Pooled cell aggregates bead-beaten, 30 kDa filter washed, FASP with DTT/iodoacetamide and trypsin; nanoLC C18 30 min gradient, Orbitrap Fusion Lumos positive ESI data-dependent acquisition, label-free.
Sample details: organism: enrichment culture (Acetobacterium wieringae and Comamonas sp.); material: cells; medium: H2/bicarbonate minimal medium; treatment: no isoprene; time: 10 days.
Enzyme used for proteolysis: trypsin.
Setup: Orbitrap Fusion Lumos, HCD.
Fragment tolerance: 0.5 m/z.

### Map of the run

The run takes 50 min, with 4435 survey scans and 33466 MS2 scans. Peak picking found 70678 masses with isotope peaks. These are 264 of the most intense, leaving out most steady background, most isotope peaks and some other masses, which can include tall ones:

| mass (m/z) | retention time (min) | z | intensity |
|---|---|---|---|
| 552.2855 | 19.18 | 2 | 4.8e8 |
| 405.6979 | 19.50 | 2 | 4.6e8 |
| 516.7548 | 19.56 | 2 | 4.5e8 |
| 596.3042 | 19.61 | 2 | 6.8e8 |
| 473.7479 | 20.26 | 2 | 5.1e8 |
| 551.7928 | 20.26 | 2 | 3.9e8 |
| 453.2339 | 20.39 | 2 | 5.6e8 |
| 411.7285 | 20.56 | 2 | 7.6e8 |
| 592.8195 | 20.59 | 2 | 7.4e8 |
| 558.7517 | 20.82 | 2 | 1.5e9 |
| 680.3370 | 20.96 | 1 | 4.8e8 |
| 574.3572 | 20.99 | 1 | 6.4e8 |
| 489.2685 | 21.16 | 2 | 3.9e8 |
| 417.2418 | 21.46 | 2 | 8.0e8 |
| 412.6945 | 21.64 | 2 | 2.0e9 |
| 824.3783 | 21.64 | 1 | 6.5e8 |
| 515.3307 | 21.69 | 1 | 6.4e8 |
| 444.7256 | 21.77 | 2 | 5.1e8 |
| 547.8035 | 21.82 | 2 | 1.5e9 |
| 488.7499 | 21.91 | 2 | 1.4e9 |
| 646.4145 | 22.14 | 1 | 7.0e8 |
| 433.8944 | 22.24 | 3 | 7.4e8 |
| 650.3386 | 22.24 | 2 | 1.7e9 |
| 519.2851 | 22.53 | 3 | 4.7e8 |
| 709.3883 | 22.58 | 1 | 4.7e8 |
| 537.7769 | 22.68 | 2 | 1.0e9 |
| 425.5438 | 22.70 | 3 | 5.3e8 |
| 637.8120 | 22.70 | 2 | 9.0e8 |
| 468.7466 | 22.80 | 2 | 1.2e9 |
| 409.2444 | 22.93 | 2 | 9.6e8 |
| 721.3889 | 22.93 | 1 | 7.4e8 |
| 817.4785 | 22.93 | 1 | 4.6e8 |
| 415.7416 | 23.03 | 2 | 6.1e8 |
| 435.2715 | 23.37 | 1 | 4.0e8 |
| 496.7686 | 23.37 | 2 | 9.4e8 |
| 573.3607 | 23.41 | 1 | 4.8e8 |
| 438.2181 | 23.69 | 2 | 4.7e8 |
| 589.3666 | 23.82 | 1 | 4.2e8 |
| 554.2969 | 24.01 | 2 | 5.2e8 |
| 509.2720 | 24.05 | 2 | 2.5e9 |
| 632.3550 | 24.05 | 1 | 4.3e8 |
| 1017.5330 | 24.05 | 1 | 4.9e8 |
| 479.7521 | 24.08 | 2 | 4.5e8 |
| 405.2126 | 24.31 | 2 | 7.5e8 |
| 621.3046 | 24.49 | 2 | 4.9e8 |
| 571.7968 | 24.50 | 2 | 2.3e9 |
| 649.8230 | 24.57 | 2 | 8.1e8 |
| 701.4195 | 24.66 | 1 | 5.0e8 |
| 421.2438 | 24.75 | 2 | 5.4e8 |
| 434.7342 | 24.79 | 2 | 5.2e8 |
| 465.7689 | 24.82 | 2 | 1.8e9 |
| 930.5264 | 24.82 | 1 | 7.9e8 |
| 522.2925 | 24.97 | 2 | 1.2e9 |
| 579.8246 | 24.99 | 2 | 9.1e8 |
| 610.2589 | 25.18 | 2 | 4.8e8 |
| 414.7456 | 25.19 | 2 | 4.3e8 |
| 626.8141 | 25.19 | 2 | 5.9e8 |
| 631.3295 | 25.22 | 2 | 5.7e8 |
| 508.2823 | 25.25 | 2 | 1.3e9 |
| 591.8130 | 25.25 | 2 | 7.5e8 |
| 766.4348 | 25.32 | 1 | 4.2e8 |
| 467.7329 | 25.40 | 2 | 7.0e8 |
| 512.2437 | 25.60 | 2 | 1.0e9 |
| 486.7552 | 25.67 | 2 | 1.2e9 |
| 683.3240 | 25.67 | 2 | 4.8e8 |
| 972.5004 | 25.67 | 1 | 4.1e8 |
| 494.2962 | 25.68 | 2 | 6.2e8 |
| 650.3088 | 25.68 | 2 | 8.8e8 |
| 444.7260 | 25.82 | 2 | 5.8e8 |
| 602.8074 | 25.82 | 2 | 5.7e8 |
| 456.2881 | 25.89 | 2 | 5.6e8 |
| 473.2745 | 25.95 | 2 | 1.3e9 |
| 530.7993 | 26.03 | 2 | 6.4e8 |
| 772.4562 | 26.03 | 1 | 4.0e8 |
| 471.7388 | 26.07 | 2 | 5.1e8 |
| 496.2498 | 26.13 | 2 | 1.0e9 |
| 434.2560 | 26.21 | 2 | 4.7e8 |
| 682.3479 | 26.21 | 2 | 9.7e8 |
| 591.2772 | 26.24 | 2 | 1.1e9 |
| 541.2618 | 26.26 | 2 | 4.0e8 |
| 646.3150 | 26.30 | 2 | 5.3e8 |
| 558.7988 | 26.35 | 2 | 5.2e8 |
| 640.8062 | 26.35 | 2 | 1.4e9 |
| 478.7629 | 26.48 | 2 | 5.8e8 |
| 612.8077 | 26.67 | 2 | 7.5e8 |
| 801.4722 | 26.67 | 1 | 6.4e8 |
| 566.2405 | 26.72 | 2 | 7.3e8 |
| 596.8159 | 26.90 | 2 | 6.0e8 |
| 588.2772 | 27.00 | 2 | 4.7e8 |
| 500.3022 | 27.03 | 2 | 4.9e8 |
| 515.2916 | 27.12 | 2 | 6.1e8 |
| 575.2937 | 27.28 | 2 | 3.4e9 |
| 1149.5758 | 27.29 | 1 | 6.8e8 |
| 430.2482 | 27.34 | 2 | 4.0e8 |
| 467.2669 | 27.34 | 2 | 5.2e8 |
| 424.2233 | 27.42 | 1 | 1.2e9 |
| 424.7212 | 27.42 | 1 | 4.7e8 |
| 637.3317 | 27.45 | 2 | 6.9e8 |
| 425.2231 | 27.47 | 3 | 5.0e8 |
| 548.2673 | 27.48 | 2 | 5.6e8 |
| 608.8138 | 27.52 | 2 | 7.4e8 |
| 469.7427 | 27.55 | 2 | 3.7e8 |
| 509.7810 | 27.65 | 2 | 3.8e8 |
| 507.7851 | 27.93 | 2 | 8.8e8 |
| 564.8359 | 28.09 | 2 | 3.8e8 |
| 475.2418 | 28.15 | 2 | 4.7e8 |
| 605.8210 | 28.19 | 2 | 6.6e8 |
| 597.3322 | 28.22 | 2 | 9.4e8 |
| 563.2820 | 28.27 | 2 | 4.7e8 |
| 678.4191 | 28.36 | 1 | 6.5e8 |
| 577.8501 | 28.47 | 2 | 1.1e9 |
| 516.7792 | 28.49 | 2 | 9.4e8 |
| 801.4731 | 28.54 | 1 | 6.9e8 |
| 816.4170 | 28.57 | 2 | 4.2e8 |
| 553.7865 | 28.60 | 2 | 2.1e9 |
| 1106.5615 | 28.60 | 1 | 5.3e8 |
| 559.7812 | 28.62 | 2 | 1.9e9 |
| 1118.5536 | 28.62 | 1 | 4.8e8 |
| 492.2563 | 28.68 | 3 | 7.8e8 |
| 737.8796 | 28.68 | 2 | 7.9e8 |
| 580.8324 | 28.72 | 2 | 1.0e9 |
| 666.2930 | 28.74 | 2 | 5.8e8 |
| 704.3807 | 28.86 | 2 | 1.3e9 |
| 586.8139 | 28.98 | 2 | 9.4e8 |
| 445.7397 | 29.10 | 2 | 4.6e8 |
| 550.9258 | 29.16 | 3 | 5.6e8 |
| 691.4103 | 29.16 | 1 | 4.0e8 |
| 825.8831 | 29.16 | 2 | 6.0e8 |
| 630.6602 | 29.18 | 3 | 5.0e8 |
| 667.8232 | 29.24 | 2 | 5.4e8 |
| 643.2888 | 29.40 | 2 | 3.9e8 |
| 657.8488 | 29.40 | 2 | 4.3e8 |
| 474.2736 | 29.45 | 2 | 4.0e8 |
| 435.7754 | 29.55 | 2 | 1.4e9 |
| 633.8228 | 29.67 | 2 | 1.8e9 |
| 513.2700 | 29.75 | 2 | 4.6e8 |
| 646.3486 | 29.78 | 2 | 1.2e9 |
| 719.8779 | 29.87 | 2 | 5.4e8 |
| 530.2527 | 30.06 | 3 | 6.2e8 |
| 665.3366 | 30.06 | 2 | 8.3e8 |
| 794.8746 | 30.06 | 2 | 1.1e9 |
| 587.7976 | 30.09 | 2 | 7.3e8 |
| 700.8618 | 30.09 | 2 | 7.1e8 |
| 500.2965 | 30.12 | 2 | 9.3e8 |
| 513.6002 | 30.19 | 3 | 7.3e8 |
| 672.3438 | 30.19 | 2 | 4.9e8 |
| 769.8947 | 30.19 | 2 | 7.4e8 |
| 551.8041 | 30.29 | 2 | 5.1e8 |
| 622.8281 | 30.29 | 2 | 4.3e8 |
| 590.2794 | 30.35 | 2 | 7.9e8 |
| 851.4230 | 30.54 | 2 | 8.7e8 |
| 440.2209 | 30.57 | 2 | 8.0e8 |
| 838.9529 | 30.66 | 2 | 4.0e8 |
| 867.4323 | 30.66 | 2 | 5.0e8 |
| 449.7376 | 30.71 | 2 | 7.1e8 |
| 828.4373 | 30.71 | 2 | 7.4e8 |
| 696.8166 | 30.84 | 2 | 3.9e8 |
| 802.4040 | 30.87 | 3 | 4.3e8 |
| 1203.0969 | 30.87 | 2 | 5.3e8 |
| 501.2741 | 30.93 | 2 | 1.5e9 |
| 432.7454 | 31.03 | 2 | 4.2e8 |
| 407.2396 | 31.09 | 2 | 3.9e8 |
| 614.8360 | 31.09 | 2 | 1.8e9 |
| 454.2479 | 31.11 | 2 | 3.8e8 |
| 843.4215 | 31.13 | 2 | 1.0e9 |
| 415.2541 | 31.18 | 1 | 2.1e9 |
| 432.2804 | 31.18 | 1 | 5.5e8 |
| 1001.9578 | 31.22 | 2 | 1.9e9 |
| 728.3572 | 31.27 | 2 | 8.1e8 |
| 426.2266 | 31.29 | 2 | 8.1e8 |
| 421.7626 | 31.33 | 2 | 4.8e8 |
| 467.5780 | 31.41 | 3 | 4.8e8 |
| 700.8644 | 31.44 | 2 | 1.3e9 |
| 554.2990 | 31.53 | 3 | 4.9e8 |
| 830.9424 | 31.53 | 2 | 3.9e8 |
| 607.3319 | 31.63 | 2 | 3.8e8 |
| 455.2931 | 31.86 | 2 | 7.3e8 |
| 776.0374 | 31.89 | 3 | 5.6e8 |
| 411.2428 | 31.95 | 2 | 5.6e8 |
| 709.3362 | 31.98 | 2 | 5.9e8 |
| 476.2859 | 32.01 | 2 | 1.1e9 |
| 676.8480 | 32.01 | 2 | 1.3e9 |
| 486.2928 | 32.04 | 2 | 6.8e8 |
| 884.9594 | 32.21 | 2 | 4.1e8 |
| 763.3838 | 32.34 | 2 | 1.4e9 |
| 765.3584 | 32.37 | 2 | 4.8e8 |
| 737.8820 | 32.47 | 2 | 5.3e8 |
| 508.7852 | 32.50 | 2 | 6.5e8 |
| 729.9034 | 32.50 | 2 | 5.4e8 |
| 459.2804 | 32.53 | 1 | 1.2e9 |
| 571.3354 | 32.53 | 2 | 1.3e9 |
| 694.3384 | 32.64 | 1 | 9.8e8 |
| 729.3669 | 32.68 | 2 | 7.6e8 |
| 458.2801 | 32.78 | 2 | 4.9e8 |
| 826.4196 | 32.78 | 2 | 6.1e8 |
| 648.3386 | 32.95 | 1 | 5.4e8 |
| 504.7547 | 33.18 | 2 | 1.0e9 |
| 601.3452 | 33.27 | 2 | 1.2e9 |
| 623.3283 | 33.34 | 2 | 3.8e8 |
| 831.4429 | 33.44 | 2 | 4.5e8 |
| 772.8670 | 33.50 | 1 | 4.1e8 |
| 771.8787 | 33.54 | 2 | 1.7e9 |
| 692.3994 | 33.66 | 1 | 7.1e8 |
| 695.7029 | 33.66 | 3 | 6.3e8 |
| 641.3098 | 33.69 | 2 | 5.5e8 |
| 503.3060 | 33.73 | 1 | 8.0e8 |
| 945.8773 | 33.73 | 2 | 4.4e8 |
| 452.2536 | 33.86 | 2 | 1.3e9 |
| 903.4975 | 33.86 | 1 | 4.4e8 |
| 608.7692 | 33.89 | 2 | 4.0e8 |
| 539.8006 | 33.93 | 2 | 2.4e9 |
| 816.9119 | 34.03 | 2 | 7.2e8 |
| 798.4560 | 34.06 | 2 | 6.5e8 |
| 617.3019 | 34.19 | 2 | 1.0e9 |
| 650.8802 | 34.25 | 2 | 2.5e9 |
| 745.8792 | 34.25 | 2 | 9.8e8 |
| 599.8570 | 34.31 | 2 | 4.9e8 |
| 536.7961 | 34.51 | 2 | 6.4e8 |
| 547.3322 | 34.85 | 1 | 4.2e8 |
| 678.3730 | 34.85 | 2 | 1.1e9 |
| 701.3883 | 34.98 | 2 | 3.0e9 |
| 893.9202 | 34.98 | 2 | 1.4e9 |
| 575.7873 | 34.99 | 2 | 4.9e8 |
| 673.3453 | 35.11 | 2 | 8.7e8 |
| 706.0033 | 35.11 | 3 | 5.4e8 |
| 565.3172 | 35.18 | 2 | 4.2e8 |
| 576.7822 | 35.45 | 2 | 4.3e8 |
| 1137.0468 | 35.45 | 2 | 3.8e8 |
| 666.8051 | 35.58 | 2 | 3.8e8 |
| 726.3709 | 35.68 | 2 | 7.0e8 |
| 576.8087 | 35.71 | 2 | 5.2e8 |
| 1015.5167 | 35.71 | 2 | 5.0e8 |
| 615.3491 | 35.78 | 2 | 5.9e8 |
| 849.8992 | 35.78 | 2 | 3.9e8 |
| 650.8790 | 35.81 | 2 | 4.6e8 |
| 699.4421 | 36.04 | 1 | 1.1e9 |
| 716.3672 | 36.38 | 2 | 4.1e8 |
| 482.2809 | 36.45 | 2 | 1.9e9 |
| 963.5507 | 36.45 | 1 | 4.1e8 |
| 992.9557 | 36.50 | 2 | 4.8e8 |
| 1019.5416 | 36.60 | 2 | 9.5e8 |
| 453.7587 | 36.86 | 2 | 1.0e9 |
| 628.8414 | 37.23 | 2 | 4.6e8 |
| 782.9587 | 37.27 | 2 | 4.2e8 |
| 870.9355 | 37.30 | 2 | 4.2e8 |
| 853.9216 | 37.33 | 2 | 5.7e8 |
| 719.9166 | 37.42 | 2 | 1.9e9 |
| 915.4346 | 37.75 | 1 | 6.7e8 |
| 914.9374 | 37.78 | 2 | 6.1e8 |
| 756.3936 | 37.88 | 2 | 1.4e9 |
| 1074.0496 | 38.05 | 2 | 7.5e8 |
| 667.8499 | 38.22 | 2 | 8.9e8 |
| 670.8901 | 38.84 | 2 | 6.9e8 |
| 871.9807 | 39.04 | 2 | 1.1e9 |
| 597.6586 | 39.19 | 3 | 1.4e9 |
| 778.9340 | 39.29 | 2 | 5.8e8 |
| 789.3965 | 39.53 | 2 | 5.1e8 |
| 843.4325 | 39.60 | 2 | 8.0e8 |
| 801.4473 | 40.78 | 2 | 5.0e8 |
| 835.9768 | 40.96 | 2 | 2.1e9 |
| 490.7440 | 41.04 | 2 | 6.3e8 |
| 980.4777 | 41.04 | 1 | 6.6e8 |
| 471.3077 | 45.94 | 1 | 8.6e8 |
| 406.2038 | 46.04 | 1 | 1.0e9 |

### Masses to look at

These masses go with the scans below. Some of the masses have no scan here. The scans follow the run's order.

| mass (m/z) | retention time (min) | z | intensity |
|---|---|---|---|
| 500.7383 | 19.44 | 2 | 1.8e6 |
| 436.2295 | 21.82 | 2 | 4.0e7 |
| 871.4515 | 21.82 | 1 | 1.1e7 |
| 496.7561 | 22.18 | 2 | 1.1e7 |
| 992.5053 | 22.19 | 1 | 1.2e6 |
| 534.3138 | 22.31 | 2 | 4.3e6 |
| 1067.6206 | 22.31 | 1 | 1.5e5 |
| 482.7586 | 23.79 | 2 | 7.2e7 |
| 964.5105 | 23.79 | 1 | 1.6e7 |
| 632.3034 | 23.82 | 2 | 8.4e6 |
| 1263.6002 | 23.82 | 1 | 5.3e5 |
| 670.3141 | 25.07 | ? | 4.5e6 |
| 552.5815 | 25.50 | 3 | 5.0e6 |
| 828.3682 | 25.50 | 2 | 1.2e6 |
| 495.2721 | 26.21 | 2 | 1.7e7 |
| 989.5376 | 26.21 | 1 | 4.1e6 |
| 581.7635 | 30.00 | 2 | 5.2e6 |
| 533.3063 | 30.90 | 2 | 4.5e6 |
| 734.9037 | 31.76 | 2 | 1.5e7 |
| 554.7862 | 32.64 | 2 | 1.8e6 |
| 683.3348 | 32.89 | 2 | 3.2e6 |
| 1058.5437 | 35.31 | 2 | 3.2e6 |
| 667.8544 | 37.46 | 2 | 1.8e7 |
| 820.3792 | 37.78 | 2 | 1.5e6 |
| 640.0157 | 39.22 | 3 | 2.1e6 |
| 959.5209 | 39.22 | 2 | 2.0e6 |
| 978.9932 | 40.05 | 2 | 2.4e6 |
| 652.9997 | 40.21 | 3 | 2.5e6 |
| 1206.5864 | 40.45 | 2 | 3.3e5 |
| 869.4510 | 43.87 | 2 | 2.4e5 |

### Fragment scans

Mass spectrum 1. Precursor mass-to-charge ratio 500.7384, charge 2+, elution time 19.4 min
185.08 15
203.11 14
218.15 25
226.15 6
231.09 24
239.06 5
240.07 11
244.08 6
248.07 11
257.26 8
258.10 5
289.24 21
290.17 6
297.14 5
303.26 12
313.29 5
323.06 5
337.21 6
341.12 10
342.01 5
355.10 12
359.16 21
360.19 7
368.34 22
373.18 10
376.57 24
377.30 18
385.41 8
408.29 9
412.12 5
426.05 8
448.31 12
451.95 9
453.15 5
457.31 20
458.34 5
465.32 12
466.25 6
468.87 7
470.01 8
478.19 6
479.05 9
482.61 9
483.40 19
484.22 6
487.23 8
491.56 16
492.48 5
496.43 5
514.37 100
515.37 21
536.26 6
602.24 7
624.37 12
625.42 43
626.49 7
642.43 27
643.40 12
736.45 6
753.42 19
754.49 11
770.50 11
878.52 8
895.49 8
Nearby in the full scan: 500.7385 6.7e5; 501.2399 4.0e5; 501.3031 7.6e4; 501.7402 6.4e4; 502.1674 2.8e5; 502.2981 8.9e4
Match: DDQQGPAAAK
Confidence: very strong
Close rivals: -
Peak identities: 218.15 y2 | 289.24 y3 | 457.31 y5 | 514.37 y6 | 642.43 y7 | 770.50 y8 | 231.09 b2 | 359.16 b3 | 487.23 b4 | 625.42 y7-NH3 | 753.42 y8-NH3 | 341.12 b3-H2O | 203.11 a2 | 458.34 y5 isotope | 515.37 y6 isotope | 626.49 y7-NH3 isotope | 643.40 y7 isotope | 754.49 y8-NH3 isotope

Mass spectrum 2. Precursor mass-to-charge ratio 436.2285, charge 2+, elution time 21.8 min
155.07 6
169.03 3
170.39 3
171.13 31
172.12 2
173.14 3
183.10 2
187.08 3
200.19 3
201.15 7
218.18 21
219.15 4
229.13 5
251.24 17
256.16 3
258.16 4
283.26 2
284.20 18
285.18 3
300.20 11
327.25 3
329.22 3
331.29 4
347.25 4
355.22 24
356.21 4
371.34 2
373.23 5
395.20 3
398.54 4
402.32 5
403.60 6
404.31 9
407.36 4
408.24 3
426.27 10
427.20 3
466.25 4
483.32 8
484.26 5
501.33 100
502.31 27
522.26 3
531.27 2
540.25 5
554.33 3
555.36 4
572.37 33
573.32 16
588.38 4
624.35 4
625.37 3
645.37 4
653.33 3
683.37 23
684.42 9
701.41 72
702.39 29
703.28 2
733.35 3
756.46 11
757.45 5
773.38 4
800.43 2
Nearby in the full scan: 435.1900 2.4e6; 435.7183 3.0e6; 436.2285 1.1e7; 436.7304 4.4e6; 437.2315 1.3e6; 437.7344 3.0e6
Match: AVEAPGEAK
Confidence: very strong
Close rivals: -
Peak identities: 218.18 y2 | 347.25 y3 | 404.31 y4 | 501.33 y5 | 251.24 y5 2+ | 572.37 y6 | 701.41 y7 | 800.43 y8 | 171.13 b2 | 300.20 b3 | 371.34 b4 | 200.19 y2-H2O | 201.15 y2-NH3 | 329.22 y3-H2O | 483.32 y5-H2O | 554.33 y6-H2O | 555.36 y6-NH3 | 683.37 y7-H2O | 502.31 y5 isotope | 573.32 y6 isotope | 702.39 y7 isotope

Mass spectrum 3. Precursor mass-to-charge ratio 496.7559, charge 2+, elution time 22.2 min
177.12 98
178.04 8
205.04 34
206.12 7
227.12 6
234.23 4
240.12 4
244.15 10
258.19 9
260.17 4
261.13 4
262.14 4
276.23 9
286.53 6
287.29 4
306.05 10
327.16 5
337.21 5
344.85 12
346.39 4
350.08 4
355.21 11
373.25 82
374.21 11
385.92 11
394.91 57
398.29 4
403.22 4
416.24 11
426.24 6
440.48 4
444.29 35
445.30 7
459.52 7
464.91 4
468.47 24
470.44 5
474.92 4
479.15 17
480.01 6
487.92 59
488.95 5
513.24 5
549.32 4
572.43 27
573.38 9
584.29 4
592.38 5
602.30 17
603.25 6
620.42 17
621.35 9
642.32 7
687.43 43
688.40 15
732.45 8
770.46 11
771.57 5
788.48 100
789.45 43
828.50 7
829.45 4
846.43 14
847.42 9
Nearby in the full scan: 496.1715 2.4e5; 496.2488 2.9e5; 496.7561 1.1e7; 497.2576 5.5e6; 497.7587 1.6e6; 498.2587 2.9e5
Match: GFTDKAPEK
Confidence: very strong
Close rivals: -
Peak identities: 276.23 y2 | 373.25 y3 | 444.29 y4 | 572.43 y5 | 687.43 y6 | 788.48 y7 | 394.91 y7 2+ | 468.47 y8 2+ | 205.04 b2 | 306.05 b3 | 549.32 b5 | 620.42 b6 | 846.43 b8 | 258.19 y2-H2O | 355.21 y3-H2O | 426.24 y4-H2O | 770.46 y7-H2O | 385.92 y7-H2O 2+ | 403.22 b4-H2O | 602.30 b6-H2O | 828.50 b8-H2O | 177.12 a2 | 592.38 a6 | 487.92 precursor-H2O 2+ | 374.21 y3 isotope | 445.30 y4 isotope | 573.38 y5 isotope | 621.35 b6 isotope | 688.40 y6 isotope | 771.57 y7-H2O isotope | 789.45 y7 isotope | 847.42 b8 isotope

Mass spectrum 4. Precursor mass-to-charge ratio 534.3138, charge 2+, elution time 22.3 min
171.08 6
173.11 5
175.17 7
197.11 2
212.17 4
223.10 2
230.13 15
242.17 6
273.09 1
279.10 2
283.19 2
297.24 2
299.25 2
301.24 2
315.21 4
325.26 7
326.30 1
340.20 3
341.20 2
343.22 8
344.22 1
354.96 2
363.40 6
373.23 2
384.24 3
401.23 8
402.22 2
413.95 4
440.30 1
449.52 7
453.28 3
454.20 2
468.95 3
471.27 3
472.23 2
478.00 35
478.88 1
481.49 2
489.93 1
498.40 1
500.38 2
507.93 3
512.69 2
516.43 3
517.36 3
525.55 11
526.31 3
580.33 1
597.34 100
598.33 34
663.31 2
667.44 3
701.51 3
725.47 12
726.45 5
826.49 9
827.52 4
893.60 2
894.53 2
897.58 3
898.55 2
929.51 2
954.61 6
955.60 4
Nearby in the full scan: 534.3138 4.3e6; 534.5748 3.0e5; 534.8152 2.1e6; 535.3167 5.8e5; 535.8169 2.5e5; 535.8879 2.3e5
Match: IGATKPVPER
Confidence: very strong
Close rivals: -
Peak identities: 175.17 y1 | 401.23 y3 | 500.38 y4 | 597.34 y5 | 299.25 y5 2+ | 725.47 y6 | 363.40 y6 2+ | 826.49 y7 | 413.95 y7 2+ | 897.58 y8 | 954.61 y9 | 478.00 y9 2+ | 171.08 b2 | 242.17 b3 | 343.22 b4 | 471.27 b5 | 667.44 b7 | 893.60 b9 | 384.24 y3-NH3 | 325.26 b4-H2O | 453.28 b5-H2O | 315.21 a4 | 525.55 precursor-H2O 2+ | 402.22 y3 isotope | 598.33 y5 isotope | 726.45 y6 isotope | 827.52 y7 isotope | 894.53 b9 isotope | 898.55 y8 isotope | 955.60 y9 isotope

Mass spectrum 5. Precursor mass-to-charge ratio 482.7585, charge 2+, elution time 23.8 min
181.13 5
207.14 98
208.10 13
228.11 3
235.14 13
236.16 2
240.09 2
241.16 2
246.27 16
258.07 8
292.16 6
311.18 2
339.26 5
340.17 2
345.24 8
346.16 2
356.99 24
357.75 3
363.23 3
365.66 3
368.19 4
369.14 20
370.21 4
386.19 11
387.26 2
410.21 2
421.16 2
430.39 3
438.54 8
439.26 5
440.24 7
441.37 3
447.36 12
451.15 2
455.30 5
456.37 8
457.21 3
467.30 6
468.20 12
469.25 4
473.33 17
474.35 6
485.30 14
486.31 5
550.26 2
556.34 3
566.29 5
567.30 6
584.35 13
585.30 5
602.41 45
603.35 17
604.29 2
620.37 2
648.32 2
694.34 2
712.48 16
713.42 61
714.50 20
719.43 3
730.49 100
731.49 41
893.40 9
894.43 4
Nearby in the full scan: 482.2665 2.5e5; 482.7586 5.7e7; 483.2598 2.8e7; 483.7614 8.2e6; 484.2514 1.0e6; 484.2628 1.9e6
Match: AYQEQVVK
Confidence: very strong
Close rivals: -
Peak identities: 246.27 y2 | 345.24 y3 | 473.33 y4 | 602.41 y5 | 730.49 y6 | 893.40 y7 | 447.36 y7 2+ | 235.14 b2 | 363.23 b3 | 620.37 b5 | 719.43 b6 | 455.30 y4-H2O | 456.37 y4-NH3 | 584.35 y5-H2O | 712.48 y6-H2O | 713.42 y6-NH3 | 207.14 a2 | 457.21 y4-NH3 isotope | 474.35 y4 isotope | 603.35 y5 isotope | 714.50 y6-NH3 isotope | 731.49 y6 isotope | 894.43 y7 isotope

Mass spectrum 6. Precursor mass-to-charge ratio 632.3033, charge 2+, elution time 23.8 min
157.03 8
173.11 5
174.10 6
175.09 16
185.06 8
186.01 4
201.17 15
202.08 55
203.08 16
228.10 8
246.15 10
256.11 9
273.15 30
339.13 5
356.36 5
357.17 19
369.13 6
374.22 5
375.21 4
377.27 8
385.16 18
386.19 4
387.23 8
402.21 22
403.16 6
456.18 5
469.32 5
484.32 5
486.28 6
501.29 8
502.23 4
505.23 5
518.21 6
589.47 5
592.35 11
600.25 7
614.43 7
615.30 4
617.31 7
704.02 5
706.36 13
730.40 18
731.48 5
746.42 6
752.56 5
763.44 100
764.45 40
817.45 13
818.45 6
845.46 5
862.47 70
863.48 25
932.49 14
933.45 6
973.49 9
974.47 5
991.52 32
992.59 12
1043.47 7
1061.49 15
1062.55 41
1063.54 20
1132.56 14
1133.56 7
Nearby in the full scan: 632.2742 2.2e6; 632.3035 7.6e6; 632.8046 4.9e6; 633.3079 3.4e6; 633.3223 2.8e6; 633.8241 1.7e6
Match: SNAEVGNSQMVK
Confidence: very strong
Close rivals: -
Peak identities: 246.15 y2 | 377.27 y3 | 505.23 y4 | 592.35 y5 | 706.36 y6 | 763.44 y7 | 862.47 y8 | 991.52 y9 | 1062.55 y10 | 202.08 b2 | 273.15 b3 | 402.21 b4 | 501.29 b5 | 228.10 y2-H2O | 746.42 y7-NH3 | 845.46 y8-NH3 | 973.49 y9-H2O | 185.06 b2-NH3 | 256.11 b3-NH3 | 385.16 b4-NH3 | 484.32 b5-NH3 | 174.10 a2 | 374.22 a4 | 386.19 b4-NH3 isotope | 403.16 b4 isotope | 764.45 y7 isotope | 863.48 y8 isotope | 992.59 y9 isotope | 1063.54 y10 isotope

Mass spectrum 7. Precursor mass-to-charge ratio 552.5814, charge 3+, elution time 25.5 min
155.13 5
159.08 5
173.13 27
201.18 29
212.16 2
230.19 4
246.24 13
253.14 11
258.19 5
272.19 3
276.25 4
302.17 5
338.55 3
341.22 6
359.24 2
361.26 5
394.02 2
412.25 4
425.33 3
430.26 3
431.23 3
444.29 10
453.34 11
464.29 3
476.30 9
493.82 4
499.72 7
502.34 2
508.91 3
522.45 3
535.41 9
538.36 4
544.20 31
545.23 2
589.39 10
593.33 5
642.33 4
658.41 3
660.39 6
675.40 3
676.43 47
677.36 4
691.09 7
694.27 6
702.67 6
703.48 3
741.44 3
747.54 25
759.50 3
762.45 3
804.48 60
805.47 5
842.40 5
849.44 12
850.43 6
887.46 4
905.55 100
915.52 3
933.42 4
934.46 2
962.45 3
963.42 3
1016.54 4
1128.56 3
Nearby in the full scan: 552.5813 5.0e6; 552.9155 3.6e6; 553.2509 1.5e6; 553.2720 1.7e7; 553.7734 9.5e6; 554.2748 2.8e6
Match: HDPNETISSHFDEK
Confidence: very strong
Close rivals: -
Peak identities: 276.25 y2 | 538.36 y4 | 675.40 y5 | 762.45 y6 | 849.44 y7 | 425.33 y7 2+ | 962.45 y8 | 253.14 b2 | 464.29 b4 | 593.33 b5 | 694.27 b6 | 258.19 y2-H2O | 676.43 b6-H2O | 850.43 y7 isotope

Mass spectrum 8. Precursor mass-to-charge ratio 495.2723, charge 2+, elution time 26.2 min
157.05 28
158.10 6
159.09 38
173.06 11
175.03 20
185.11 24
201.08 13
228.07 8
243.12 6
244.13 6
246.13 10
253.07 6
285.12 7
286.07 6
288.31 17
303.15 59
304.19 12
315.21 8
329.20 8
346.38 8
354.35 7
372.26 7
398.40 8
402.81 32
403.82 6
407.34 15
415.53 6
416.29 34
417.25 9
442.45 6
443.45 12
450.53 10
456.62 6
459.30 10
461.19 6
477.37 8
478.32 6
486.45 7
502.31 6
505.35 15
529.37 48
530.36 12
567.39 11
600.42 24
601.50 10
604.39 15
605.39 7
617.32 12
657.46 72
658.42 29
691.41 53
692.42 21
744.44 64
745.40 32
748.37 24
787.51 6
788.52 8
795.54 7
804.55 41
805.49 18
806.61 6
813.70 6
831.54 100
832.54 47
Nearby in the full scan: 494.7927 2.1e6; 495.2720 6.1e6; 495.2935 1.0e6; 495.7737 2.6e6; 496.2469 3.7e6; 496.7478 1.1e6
Match: SASSGALIGAR
Confidence: very strong
Close rivals: -
Peak identities: 175.03 y1 | 303.15 y3 | 416.29 y4 | 529.37 y5 | 600.42 y6 | 657.46 y7 | 329.20 y7 2+ | 744.44 y8 | 831.54 y9 | 159.09 b2 | 461.19 b6 | 157.05 y1-H2O | 285.12 y3-H2O | 228.07 b3-H2O | 315.21 b4-H2O | 372.26 b5-H2O | 787.51 a10 | 246.13 y2 or b3 | 486.45 precursor-H2O 2+ | 417.25 y4 isotope | 530.36 y5 isotope | 601.50 y6 isotope | 658.42 y7 isotope | 745.40 y8 isotope | 832.54 y9 isotope

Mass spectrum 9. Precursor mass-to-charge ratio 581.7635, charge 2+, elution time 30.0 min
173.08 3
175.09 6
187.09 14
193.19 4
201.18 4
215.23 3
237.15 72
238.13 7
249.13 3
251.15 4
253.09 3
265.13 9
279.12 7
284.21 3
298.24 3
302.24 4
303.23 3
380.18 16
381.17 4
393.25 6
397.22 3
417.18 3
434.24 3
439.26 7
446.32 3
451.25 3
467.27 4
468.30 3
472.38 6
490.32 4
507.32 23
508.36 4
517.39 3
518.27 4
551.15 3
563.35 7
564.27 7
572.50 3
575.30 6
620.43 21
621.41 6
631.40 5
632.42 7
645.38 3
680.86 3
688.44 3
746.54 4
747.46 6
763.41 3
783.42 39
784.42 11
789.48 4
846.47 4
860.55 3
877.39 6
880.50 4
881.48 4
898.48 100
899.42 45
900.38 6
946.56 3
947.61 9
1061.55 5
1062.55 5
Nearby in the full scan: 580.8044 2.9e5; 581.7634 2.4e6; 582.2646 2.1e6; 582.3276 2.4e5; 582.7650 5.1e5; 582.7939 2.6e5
Match: TYDYINSMR
Confidence: very strong
Close rivals: -
Peak identities: 175.09 y1 | 393.25 y3 | 507.32 y4 | 620.43 y5 | 783.42 y6 | 898.48 y7 | 1061.55 y8 | 265.13 b2 | 380.18 b3 | 490.32 y4-NH3 | 880.50 y7-H2O | 237.15 a2 | 381.17 b3 isotope | 508.36 y4 isotope | 621.41 y5 isotope | 784.42 y6 isotope | 899.42 y7 isotope

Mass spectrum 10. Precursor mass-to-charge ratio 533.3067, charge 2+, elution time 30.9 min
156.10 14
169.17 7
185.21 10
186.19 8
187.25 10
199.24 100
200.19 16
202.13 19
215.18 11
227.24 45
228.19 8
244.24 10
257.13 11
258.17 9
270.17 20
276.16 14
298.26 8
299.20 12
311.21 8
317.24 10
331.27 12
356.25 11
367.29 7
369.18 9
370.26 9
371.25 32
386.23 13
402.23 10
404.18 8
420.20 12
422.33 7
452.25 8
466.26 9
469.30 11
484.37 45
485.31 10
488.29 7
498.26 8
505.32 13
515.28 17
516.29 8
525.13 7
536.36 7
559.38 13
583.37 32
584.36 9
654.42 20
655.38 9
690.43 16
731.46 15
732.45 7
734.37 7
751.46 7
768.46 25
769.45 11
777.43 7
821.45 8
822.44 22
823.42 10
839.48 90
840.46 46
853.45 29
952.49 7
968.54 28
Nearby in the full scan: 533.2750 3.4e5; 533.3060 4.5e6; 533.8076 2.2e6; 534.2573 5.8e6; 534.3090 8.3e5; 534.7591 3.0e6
Match: LIANAVLTNH
Confidence: very strong
Close rivals: -
Peak identities: 156.10 y1 | 270.17 y2 | 371.25 y3 | 484.37 y4 | 583.37 y5 | 654.42 y6 | 768.46 y7 | 839.48 y8 | 952.49 y9 | 227.24 b2 | 298.26 b3 | 751.46 y7-NH3 | 821.45 y8-H2O | 822.44 y8-NH3 | 199.24 a2 | 466.26 y4-H2O or b5-NH3 | 485.31 y4 isotope | 584.36 y5 isotope | 655.38 y6 isotope | 769.45 y7 isotope | 823.42 y8-NH3 isotope | 840.46 y8 isotope

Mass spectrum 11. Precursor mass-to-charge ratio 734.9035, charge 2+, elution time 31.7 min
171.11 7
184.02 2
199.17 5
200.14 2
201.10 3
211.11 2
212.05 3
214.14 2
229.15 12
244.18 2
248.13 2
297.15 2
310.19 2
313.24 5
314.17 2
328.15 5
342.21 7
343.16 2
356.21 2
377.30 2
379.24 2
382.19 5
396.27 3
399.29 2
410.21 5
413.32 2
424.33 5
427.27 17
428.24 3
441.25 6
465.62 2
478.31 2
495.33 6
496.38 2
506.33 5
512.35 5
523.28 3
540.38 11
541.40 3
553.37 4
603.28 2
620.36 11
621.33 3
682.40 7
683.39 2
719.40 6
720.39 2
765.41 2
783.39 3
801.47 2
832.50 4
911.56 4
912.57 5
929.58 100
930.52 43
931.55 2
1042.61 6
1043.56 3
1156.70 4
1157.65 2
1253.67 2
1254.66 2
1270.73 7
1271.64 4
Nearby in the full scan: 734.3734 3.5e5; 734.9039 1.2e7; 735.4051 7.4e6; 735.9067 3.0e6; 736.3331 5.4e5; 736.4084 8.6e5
Match: VVNNIPLVNEETK
Confidence: very strong
Close rivals: -
Peak identities: 377.30 y3 | 506.33 y4 | 620.36 y5 | 719.40 y6 | 929.58 y8 | 1042.61 y9 | 1156.70 y10 | 1270.73 y11 | 199.17 b2 | 313.24 b3 | 427.27 b4 | 540.38 b5 | 911.56 y8-H2O | 912.57 y8-NH3 | 410.21 b4-NH3 | 523.28 b5-NH3 | 171.11 a2 | 399.29 a4 | 512.35 a5 | 428.24 b4 isotope | 541.40 b5 isotope | 621.33 y5 isotope | 720.39 y6 isotope | 930.52 y8 isotope | 1043.56 y9 isotope | 1157.65 y10 isotope | 1271.64 y11 isotope

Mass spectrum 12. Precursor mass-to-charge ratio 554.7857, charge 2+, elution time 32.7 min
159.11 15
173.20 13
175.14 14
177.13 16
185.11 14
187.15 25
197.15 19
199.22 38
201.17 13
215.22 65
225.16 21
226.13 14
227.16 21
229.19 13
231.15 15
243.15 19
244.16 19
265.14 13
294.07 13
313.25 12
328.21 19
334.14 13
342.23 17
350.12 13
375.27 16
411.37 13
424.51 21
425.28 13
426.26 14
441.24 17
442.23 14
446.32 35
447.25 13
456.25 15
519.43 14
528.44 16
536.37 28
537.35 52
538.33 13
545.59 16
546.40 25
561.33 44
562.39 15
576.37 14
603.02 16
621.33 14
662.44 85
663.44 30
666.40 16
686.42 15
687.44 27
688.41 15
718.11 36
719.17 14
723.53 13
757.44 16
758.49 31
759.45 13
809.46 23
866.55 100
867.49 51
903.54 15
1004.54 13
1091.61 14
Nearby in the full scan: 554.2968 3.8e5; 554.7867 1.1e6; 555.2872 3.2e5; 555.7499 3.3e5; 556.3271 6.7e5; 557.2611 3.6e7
Match: ELGFTDASLR
Confidence: strong
Close rivals: -
Peak identities: 175.14 y1 | 375.27 y3 | 446.32 y4 | 561.33 y5 | 662.44 y6 | 809.46 y7 | 866.55 y8 | 243.15 b2 | 447.25 b4 | 225.16 b2-H2O | 215.22 a2 | 562.39 y5 isotope | 867.49 y8 isotope

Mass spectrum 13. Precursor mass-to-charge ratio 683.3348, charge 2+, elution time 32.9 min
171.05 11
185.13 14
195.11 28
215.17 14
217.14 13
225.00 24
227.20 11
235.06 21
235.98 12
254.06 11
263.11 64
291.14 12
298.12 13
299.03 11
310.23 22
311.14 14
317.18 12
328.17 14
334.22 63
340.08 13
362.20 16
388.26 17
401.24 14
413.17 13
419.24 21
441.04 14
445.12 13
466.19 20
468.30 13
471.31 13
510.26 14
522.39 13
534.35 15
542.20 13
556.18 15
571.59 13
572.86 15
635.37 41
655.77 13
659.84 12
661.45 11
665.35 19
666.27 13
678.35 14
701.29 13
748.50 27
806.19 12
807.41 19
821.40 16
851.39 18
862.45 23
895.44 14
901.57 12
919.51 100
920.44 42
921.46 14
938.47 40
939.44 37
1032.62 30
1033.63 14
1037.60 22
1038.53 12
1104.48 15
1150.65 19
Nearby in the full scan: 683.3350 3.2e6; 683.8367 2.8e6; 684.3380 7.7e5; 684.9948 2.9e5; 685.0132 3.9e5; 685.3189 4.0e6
Match: FDALGNLTDGAGSK
Confidence: very strong
Close rivals: -
Peak identities: 291.14 y3 | 362.20 y4 | 419.24 y5 | 534.35 y6 | 635.37 y7 | 748.50 y8 | 862.45 y9 | 919.51 y10 | 1032.62 y11 | 263.11 b2 | 334.22 b3 | 217.14 y2-NH3 | 401.24 y5-H2O | 920.44 y10 isotope | 1033.63 y11 isotope

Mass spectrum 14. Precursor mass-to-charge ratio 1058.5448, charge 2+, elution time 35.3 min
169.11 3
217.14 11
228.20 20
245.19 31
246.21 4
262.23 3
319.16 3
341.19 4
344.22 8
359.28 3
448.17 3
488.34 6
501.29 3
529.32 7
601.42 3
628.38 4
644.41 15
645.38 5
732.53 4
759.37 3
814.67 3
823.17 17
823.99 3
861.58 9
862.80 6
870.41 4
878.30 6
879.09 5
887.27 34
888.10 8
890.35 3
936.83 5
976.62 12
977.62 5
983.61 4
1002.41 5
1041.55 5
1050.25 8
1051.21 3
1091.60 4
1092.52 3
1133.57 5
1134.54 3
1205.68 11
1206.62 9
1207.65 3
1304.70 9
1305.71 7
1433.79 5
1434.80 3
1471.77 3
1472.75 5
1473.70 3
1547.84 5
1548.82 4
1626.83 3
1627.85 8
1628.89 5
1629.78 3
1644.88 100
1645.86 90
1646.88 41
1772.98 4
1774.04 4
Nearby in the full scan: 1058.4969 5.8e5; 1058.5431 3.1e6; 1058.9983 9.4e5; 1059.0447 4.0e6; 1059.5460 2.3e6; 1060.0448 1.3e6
Match: IMVKPNEVNDDEMILLSR
Confidence: very strong
Close rivals: -
Peak identities: 262.23 y2 | 488.34 y4 | 601.42 y5 | 732.53 y6 | 861.58 y7 | 976.62 y8 | 1091.60 y9 | 1205.68 y10 | 1304.70 y11 | 1433.79 y12 | 1547.84 y13 | 1644.88 y14 | 823.17 y14 2+ | 1772.98 y15 | 887.27 y15 2+ | 245.19 b2 | 344.22 b3 | 628.38 b11 2+ | 1626.83 y14-H2O | 1627.85 y14-NH3 | 228.20 b2-NH3 | 217.14 a2 | 977.62 y8 isotope | 1092.52 y9 isotope | 1206.62 y10 isotope | 1305.71 y11 isotope | 1434.80 y12 isotope | 1548.82 y13 isotope | 1645.86 y14 isotope | 1774.04 y15 isotope

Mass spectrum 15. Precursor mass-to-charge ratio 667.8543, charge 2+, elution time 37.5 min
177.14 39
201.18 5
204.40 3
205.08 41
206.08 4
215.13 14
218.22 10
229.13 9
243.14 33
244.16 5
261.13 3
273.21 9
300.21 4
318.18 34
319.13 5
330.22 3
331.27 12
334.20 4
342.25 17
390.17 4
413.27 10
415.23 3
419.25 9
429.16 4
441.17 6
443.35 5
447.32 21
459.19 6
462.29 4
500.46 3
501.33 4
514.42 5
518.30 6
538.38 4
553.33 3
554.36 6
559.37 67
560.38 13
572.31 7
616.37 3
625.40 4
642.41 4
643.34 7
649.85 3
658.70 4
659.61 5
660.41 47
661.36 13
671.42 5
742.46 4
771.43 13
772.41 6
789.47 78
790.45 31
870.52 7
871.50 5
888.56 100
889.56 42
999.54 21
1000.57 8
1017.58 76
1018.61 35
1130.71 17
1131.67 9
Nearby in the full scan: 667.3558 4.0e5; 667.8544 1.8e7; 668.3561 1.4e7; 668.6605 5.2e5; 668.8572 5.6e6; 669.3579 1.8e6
Match: GFLEVETPMLAK
Confidence: very strong
Close rivals: -
Peak identities: 218.22 y2 | 331.27 y3 | 462.29 y4 | 559.37 y5 | 660.41 y6 | 789.47 y7 | 888.56 y8 | 1017.58 y9 | 1130.71 y10 | 205.08 b2 | 318.18 b3 | 447.32 b4 | 201.18 y2-NH3 | 642.41 y6-H2O | 643.34 y6-NH3 | 771.43 y7-H2O | 870.52 y8-H2O | 999.54 y9-H2O | 300.21 b3-H2O | 429.16 b4-H2O | 177.14 a2 | 419.25 a4 | 518.30 a5 | 560.38 y5 isotope | 661.36 y6 isotope | 790.45 y7 isotope | 889.56 y8 isotope | 1018.61 y9 isotope | 1131.67 y10 isotope

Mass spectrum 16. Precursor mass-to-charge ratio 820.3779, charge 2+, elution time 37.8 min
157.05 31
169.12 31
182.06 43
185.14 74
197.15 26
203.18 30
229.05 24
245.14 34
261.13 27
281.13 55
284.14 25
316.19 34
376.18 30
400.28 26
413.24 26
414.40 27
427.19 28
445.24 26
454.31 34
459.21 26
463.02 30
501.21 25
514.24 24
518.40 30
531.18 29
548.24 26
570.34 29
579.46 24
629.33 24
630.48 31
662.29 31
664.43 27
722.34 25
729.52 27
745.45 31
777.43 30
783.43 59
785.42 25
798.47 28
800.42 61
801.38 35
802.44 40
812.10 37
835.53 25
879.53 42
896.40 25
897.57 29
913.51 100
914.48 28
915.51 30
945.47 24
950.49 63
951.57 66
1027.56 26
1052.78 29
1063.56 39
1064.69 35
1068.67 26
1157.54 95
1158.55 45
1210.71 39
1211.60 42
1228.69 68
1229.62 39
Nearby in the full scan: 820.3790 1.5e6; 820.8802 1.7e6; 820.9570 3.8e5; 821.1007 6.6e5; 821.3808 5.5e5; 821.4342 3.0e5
Match: ALVETDGNIEDAMVY
Confidence: very strong
Close rivals: -
Peak identities: 182.06 y1 | 281.13 y2 | 185.14 b2 | 284.14 b3 | 413.24 b4 | 514.24 b5 | 629.33 b6 | 800.42 b8 | 913.51 b9 | 1157.54 b11 | 1228.69 b12 | 896.40 b9-NH3 | 157.05 a2 | 801.38 b8 isotope | 914.48 b9 isotope | 1158.55 b11 isotope | 1229.62 b12 isotope

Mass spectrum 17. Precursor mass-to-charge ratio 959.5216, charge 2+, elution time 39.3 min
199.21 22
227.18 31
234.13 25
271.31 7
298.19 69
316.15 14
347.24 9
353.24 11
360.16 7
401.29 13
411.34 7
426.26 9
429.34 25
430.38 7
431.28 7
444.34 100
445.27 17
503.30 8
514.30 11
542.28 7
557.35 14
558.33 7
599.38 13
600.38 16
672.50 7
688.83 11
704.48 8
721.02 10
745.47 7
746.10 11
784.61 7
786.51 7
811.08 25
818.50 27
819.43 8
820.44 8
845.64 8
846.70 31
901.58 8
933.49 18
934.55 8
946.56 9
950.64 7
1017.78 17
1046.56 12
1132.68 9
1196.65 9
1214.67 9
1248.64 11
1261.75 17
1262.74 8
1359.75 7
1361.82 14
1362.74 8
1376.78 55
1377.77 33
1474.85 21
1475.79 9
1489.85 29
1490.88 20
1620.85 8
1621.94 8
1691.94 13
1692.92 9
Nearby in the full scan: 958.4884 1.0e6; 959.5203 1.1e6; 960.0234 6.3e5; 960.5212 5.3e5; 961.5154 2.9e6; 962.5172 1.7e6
Match: LLAMIDEDAKNFLPLSK
Confidence: very strong
Close rivals: -
Peak identities: 234.13 y2 | 347.24 y3 | 444.34 y4 | 557.35 y5 | 704.48 y6 | 818.50 y7 | 946.56 y8 | 1017.78 y9 | 1132.68 y10 | 1261.75 y11 | 1376.78 y12 | 688.83 y12 2+ | 1489.85 y13 | 745.47 y13 2+ | 1620.85 y14 | 811.08 y14 2+ | 1691.94 y15 | 846.70 y15 2+ | 227.18 b2 | 298.19 b3 | 429.34 b4 | 542.28 b5 | 786.51 b7 | 901.58 b8 | 1214.67 b11 | 1361.82 b12 | 1474.85 b13 | 426.26 y4-H2O | 1359.75 y12-NH3 | 411.34 b4-H2O | 1196.65 b11-H2O | 672.50 b12-H2O 2+ | 199.21 a2 | 401.29 a4 | 950.64 precursor-H2O 2+ | 430.38 b4 isotope | 445.27 y4 isotope | 558.33 y5 isotope | 819.43 y7 isotope | 1262.74 y11 isotope | 1362.74 b12 isotope | 1377.77 y12 isotope | 1475.79 b13 isotope | 1490.88 y13 isotope | 1621.94 y14 isotope | 1692.92 y15 isotope

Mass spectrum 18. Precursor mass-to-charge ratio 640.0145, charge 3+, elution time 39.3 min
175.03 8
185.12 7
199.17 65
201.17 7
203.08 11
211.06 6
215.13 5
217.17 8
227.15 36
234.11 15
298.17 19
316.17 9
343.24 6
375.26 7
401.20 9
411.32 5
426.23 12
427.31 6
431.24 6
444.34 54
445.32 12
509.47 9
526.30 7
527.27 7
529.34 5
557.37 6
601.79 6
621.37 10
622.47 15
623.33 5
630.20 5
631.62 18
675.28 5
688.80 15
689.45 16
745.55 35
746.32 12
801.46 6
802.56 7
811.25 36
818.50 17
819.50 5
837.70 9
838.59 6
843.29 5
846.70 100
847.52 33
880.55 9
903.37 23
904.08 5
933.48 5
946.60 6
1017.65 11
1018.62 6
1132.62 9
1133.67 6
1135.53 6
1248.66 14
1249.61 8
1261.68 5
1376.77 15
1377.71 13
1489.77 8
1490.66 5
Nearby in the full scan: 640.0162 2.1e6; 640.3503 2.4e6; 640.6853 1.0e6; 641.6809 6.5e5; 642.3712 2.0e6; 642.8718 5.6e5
Same neutral mass as scan 17, at another charge and at about the same time. Recurring here: that scan's y10, y11, y12, y12 2+, y13, y13 2+, y14 2+ and y15 2+.
Match: LLAMIDEDAKNFLPLSK
Confidence: very strong
Close rivals: -
Peak identities: 234.11 y2 | 444.34 y4 | 557.37 y5 | 818.50 y7 | 946.60 y8 | 316.17 y8 3+ | 1017.65 y9 | 509.47 y9 2+ | 1132.62 y10 | 1261.68 y11 | 631.62 y11 2+ | 1376.77 y12 | 688.80 y12 2+ | 1489.77 y13 | 745.55 y13 2+ | 811.25 y14 2+ | 846.70 y15 2+ | 903.37 y16 2+ | 227.15 b2 | 298.17 b3 | 215.13 b4 2+ | 217.17 y2-NH3 | 426.23 y4-H2O | 801.46 y7-NH3 | 622.47 y11-H2O 2+ | 837.70 y15-H2O 2+ | 411.32 b4-H2O | 199.17 a2 | 445.32 y4 isotope | 819.50 y7 isotope | 1018.62 y9 isotope | 1133.67 y10 isotope | 1377.71 y12 isotope | 1490.66 y13 isotope

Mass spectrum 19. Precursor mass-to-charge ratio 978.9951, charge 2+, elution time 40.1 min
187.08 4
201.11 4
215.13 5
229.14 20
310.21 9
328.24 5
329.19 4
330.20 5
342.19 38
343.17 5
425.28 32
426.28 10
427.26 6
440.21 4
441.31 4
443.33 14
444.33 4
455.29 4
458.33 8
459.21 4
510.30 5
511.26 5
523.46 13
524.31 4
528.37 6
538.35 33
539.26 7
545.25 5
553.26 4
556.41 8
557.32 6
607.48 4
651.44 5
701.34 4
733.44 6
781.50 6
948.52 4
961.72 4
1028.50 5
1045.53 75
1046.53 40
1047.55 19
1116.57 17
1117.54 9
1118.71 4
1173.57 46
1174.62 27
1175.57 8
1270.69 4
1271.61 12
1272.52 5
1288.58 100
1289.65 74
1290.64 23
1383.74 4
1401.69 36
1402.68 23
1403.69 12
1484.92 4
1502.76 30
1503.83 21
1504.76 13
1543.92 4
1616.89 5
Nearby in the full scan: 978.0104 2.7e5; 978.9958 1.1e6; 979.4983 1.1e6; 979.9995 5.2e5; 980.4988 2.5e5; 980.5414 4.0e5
Match: IDLLTIDGAPGGTGMSPWR
Confidence: very strong
Close rivals: -
Peak identities: 458.33 y3 | 545.25 y4 | 733.44 y6 | 948.52 y9 | 1045.53 y10 | 523.46 y10 2+ | 1116.57 y11 | 1173.57 y12 | 1288.58 y13 | 1401.69 y14 | 701.34 y14 2+ | 1502.76 y15 | 229.14 b2 | 342.19 b3 | 455.29 b4 | 556.41 b5 | 440.21 y3-H2O | 1028.50 y10-NH3 | 1270.69 y13-H2O | 1271.61 y13-NH3 | 1383.74 y14-H2O | 538.35 b5-H2O | 651.44 b6-H2O | 201.11 a2 | 539.26 b5-H2O isotope | 1046.53 y10 isotope | 1117.54 y11 isotope | 1174.62 y12 isotope | 1272.52 y13-NH3 isotope | 1289.65 y13 isotope | 1402.68 y14 isotope | 1503.83 y15 isotope

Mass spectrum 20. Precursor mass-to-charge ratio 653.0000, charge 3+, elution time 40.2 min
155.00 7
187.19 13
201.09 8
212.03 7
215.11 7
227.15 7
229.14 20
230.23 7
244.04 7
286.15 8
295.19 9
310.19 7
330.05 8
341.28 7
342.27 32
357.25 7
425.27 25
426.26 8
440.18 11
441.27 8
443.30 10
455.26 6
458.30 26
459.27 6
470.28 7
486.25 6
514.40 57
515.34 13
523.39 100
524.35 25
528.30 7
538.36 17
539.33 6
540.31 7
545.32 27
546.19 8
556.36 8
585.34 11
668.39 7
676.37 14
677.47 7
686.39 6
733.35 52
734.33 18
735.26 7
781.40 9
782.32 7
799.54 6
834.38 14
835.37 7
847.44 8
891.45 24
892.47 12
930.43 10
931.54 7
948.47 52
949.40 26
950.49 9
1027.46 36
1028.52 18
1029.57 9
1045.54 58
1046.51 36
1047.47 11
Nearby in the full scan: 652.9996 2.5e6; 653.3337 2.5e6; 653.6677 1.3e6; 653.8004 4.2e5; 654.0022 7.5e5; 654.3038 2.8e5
Same neutral mass as scan 19, in a different charge state and at about the same time. The peaks in common include scan 19's b4, b5, y3, y4, y6, y9, y10 and y10 2+.
Match: IDLLTIDGAPGGTGMSPWR
Confidence: very strong
Close rivals: -
Peak identities: 458.30 y3 | 545.32 y4 | 676.37 y5 | 733.35 y6 | 834.38 y7 | 891.45 y8 | 948.47 y9 | 1045.54 y10 | 523.39 y10 2+ | 229.14 b2 | 342.27 b3 | 455.26 b4 | 556.36 b5 | 440.18 y3-H2O | 930.43 y9-H2O | 514.40 y10-H2O 2+ | 538.36 b5-H2O | 201.09 a2 | 459.27 y3 isotope | 539.33 b5-H2O isotope | 546.19 y4 isotope | 677.47 y5 isotope | 734.33 y6 isotope | 835.37 y7 isotope | 892.47 y8 isotope | 931.54 y9-H2O isotope | 949.40 y9 isotope | 1046.51 y10 isotope

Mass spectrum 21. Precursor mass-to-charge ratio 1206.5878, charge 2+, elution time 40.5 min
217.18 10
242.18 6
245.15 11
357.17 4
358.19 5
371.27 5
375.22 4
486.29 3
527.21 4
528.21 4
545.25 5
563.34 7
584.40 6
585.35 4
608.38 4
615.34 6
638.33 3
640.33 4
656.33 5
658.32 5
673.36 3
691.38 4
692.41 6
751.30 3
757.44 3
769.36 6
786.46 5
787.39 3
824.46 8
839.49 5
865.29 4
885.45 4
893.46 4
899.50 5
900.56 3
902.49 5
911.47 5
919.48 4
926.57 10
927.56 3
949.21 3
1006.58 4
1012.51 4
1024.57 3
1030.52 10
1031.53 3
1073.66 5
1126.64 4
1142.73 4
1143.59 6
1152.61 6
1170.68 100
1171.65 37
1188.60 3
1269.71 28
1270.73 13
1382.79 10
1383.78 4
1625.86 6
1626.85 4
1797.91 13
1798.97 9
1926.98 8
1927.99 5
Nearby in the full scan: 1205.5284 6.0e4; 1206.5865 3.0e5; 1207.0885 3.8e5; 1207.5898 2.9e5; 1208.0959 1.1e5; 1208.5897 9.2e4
Match: MIIQEGDDQIVPFSFETDSIK
Confidence: very strong
Close rivals: -
Peak identities: 563.34 y5 | 692.41 y6 | 839.49 y7 | 926.57 y8 | 1073.66 y9 | 1170.68 y10 | 1269.71 y11 | 1382.79 y12 | 1625.86 y14 | 1797.91 y16 | 899.50 y16 2+ | 1926.98 y17 | 245.15 b2 | 358.19 b3 | 486.29 b4 | 615.34 b5 | 787.39 b7 | 902.49 b8 | 1030.52 b9 | 1143.59 b10 | 242.18 y2-H2O | 1152.61 y10-H2O | 769.36 b7-H2O | 885.45 b8-NH3 | 1012.51 b9-H2O | 1126.64 b10-NH3 | 217.18 a2 | 927.56 y8 isotope | 1031.53 b9 isotope | 1171.65 y10 isotope | 1270.73 y11 isotope | 1383.78 y12 isotope | 1626.85 y14 isotope | 1798.97 y16 isotope | 1927.99 y17 isotope

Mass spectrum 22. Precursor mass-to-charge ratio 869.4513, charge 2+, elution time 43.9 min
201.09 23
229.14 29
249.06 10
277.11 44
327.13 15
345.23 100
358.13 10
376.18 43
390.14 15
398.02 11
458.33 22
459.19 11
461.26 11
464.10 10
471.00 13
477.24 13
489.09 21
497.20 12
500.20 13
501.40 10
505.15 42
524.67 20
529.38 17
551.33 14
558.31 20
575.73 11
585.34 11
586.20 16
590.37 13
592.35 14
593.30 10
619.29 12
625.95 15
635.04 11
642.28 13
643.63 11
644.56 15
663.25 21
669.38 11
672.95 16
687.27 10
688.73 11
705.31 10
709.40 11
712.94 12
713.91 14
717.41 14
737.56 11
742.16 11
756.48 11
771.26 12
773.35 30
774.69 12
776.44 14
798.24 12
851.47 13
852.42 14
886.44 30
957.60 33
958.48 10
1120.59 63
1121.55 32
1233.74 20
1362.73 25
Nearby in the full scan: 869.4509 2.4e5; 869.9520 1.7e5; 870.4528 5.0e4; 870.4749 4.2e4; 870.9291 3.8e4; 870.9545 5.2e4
Match: DLFEIYALEDALPTK
Confidence: very strong
Close rivals: -
Peak identities: 345.23 y3 | 458.33 y4 | 529.38 y5 | 773.35 y7 | 886.44 y8 | 957.60 y9 | 1120.59 y10 | 1233.74 y11 | 1362.73 y12 | 229.14 b2 | 376.18 b3 | 505.15 b4 | 852.42 b7 | 358.13 b3-H2O | 201.09 a2 | 477.24 a4 | 590.37 a5 | 958.48 y9 isotope | 1121.55 y10 isotope

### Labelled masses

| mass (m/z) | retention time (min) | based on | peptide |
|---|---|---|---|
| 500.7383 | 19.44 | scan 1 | DDQQGPAAAK |
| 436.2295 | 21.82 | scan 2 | AVEAPGEAK |
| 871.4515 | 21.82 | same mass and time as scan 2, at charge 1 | AVEAPGEAK |
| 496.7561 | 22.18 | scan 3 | GFTDKAPEK |
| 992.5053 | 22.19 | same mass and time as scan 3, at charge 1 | GFTDKAPEK |
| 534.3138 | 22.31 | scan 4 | IGATKPVPER |
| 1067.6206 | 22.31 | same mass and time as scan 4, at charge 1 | IGATKPVPER |
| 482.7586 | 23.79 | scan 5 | AYQEQVVK |
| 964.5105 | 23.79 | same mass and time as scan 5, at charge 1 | AYQEQVVK |
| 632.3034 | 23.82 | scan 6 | SNAEVGNSQMVK |
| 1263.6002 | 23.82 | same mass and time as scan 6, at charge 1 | SNAEVGNSQMVK |
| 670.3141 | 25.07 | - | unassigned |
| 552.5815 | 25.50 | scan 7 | HDPNETISSHFDEK |
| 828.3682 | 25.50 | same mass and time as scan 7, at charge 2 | HDPNETISSHFDEK |
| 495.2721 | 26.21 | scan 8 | SASSGALIGAR |
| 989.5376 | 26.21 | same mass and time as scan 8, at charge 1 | SASSGALIGAR |
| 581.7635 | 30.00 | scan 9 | TYDYINSMR |
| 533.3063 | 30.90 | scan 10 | LIANAVLTNH |
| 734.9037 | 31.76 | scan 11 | VVNNIPLVNEETK |
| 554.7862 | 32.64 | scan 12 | ELGFTDASLR |
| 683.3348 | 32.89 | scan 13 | FDALGNLTDGAGSK |
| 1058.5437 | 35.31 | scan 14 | IMVKPNEVNDDEMILLSR |
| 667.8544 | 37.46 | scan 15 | GFLEVETPMLAK |
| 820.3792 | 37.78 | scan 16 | ALVETDGNIEDAMVY |
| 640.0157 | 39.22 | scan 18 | LLAMIDEDAKNFLPLSK |
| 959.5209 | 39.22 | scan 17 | LLAMIDEDAKNFLPLSK |
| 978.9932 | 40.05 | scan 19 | IDLLTIDGAPGGTGMSPWR |
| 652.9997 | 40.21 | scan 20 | IDLLTIDGAPGGTGMSPWR |
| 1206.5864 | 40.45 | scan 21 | MIIQEGDDQIVPFSFETDSIK |
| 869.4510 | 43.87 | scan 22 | DLFEIYALEDALPTK |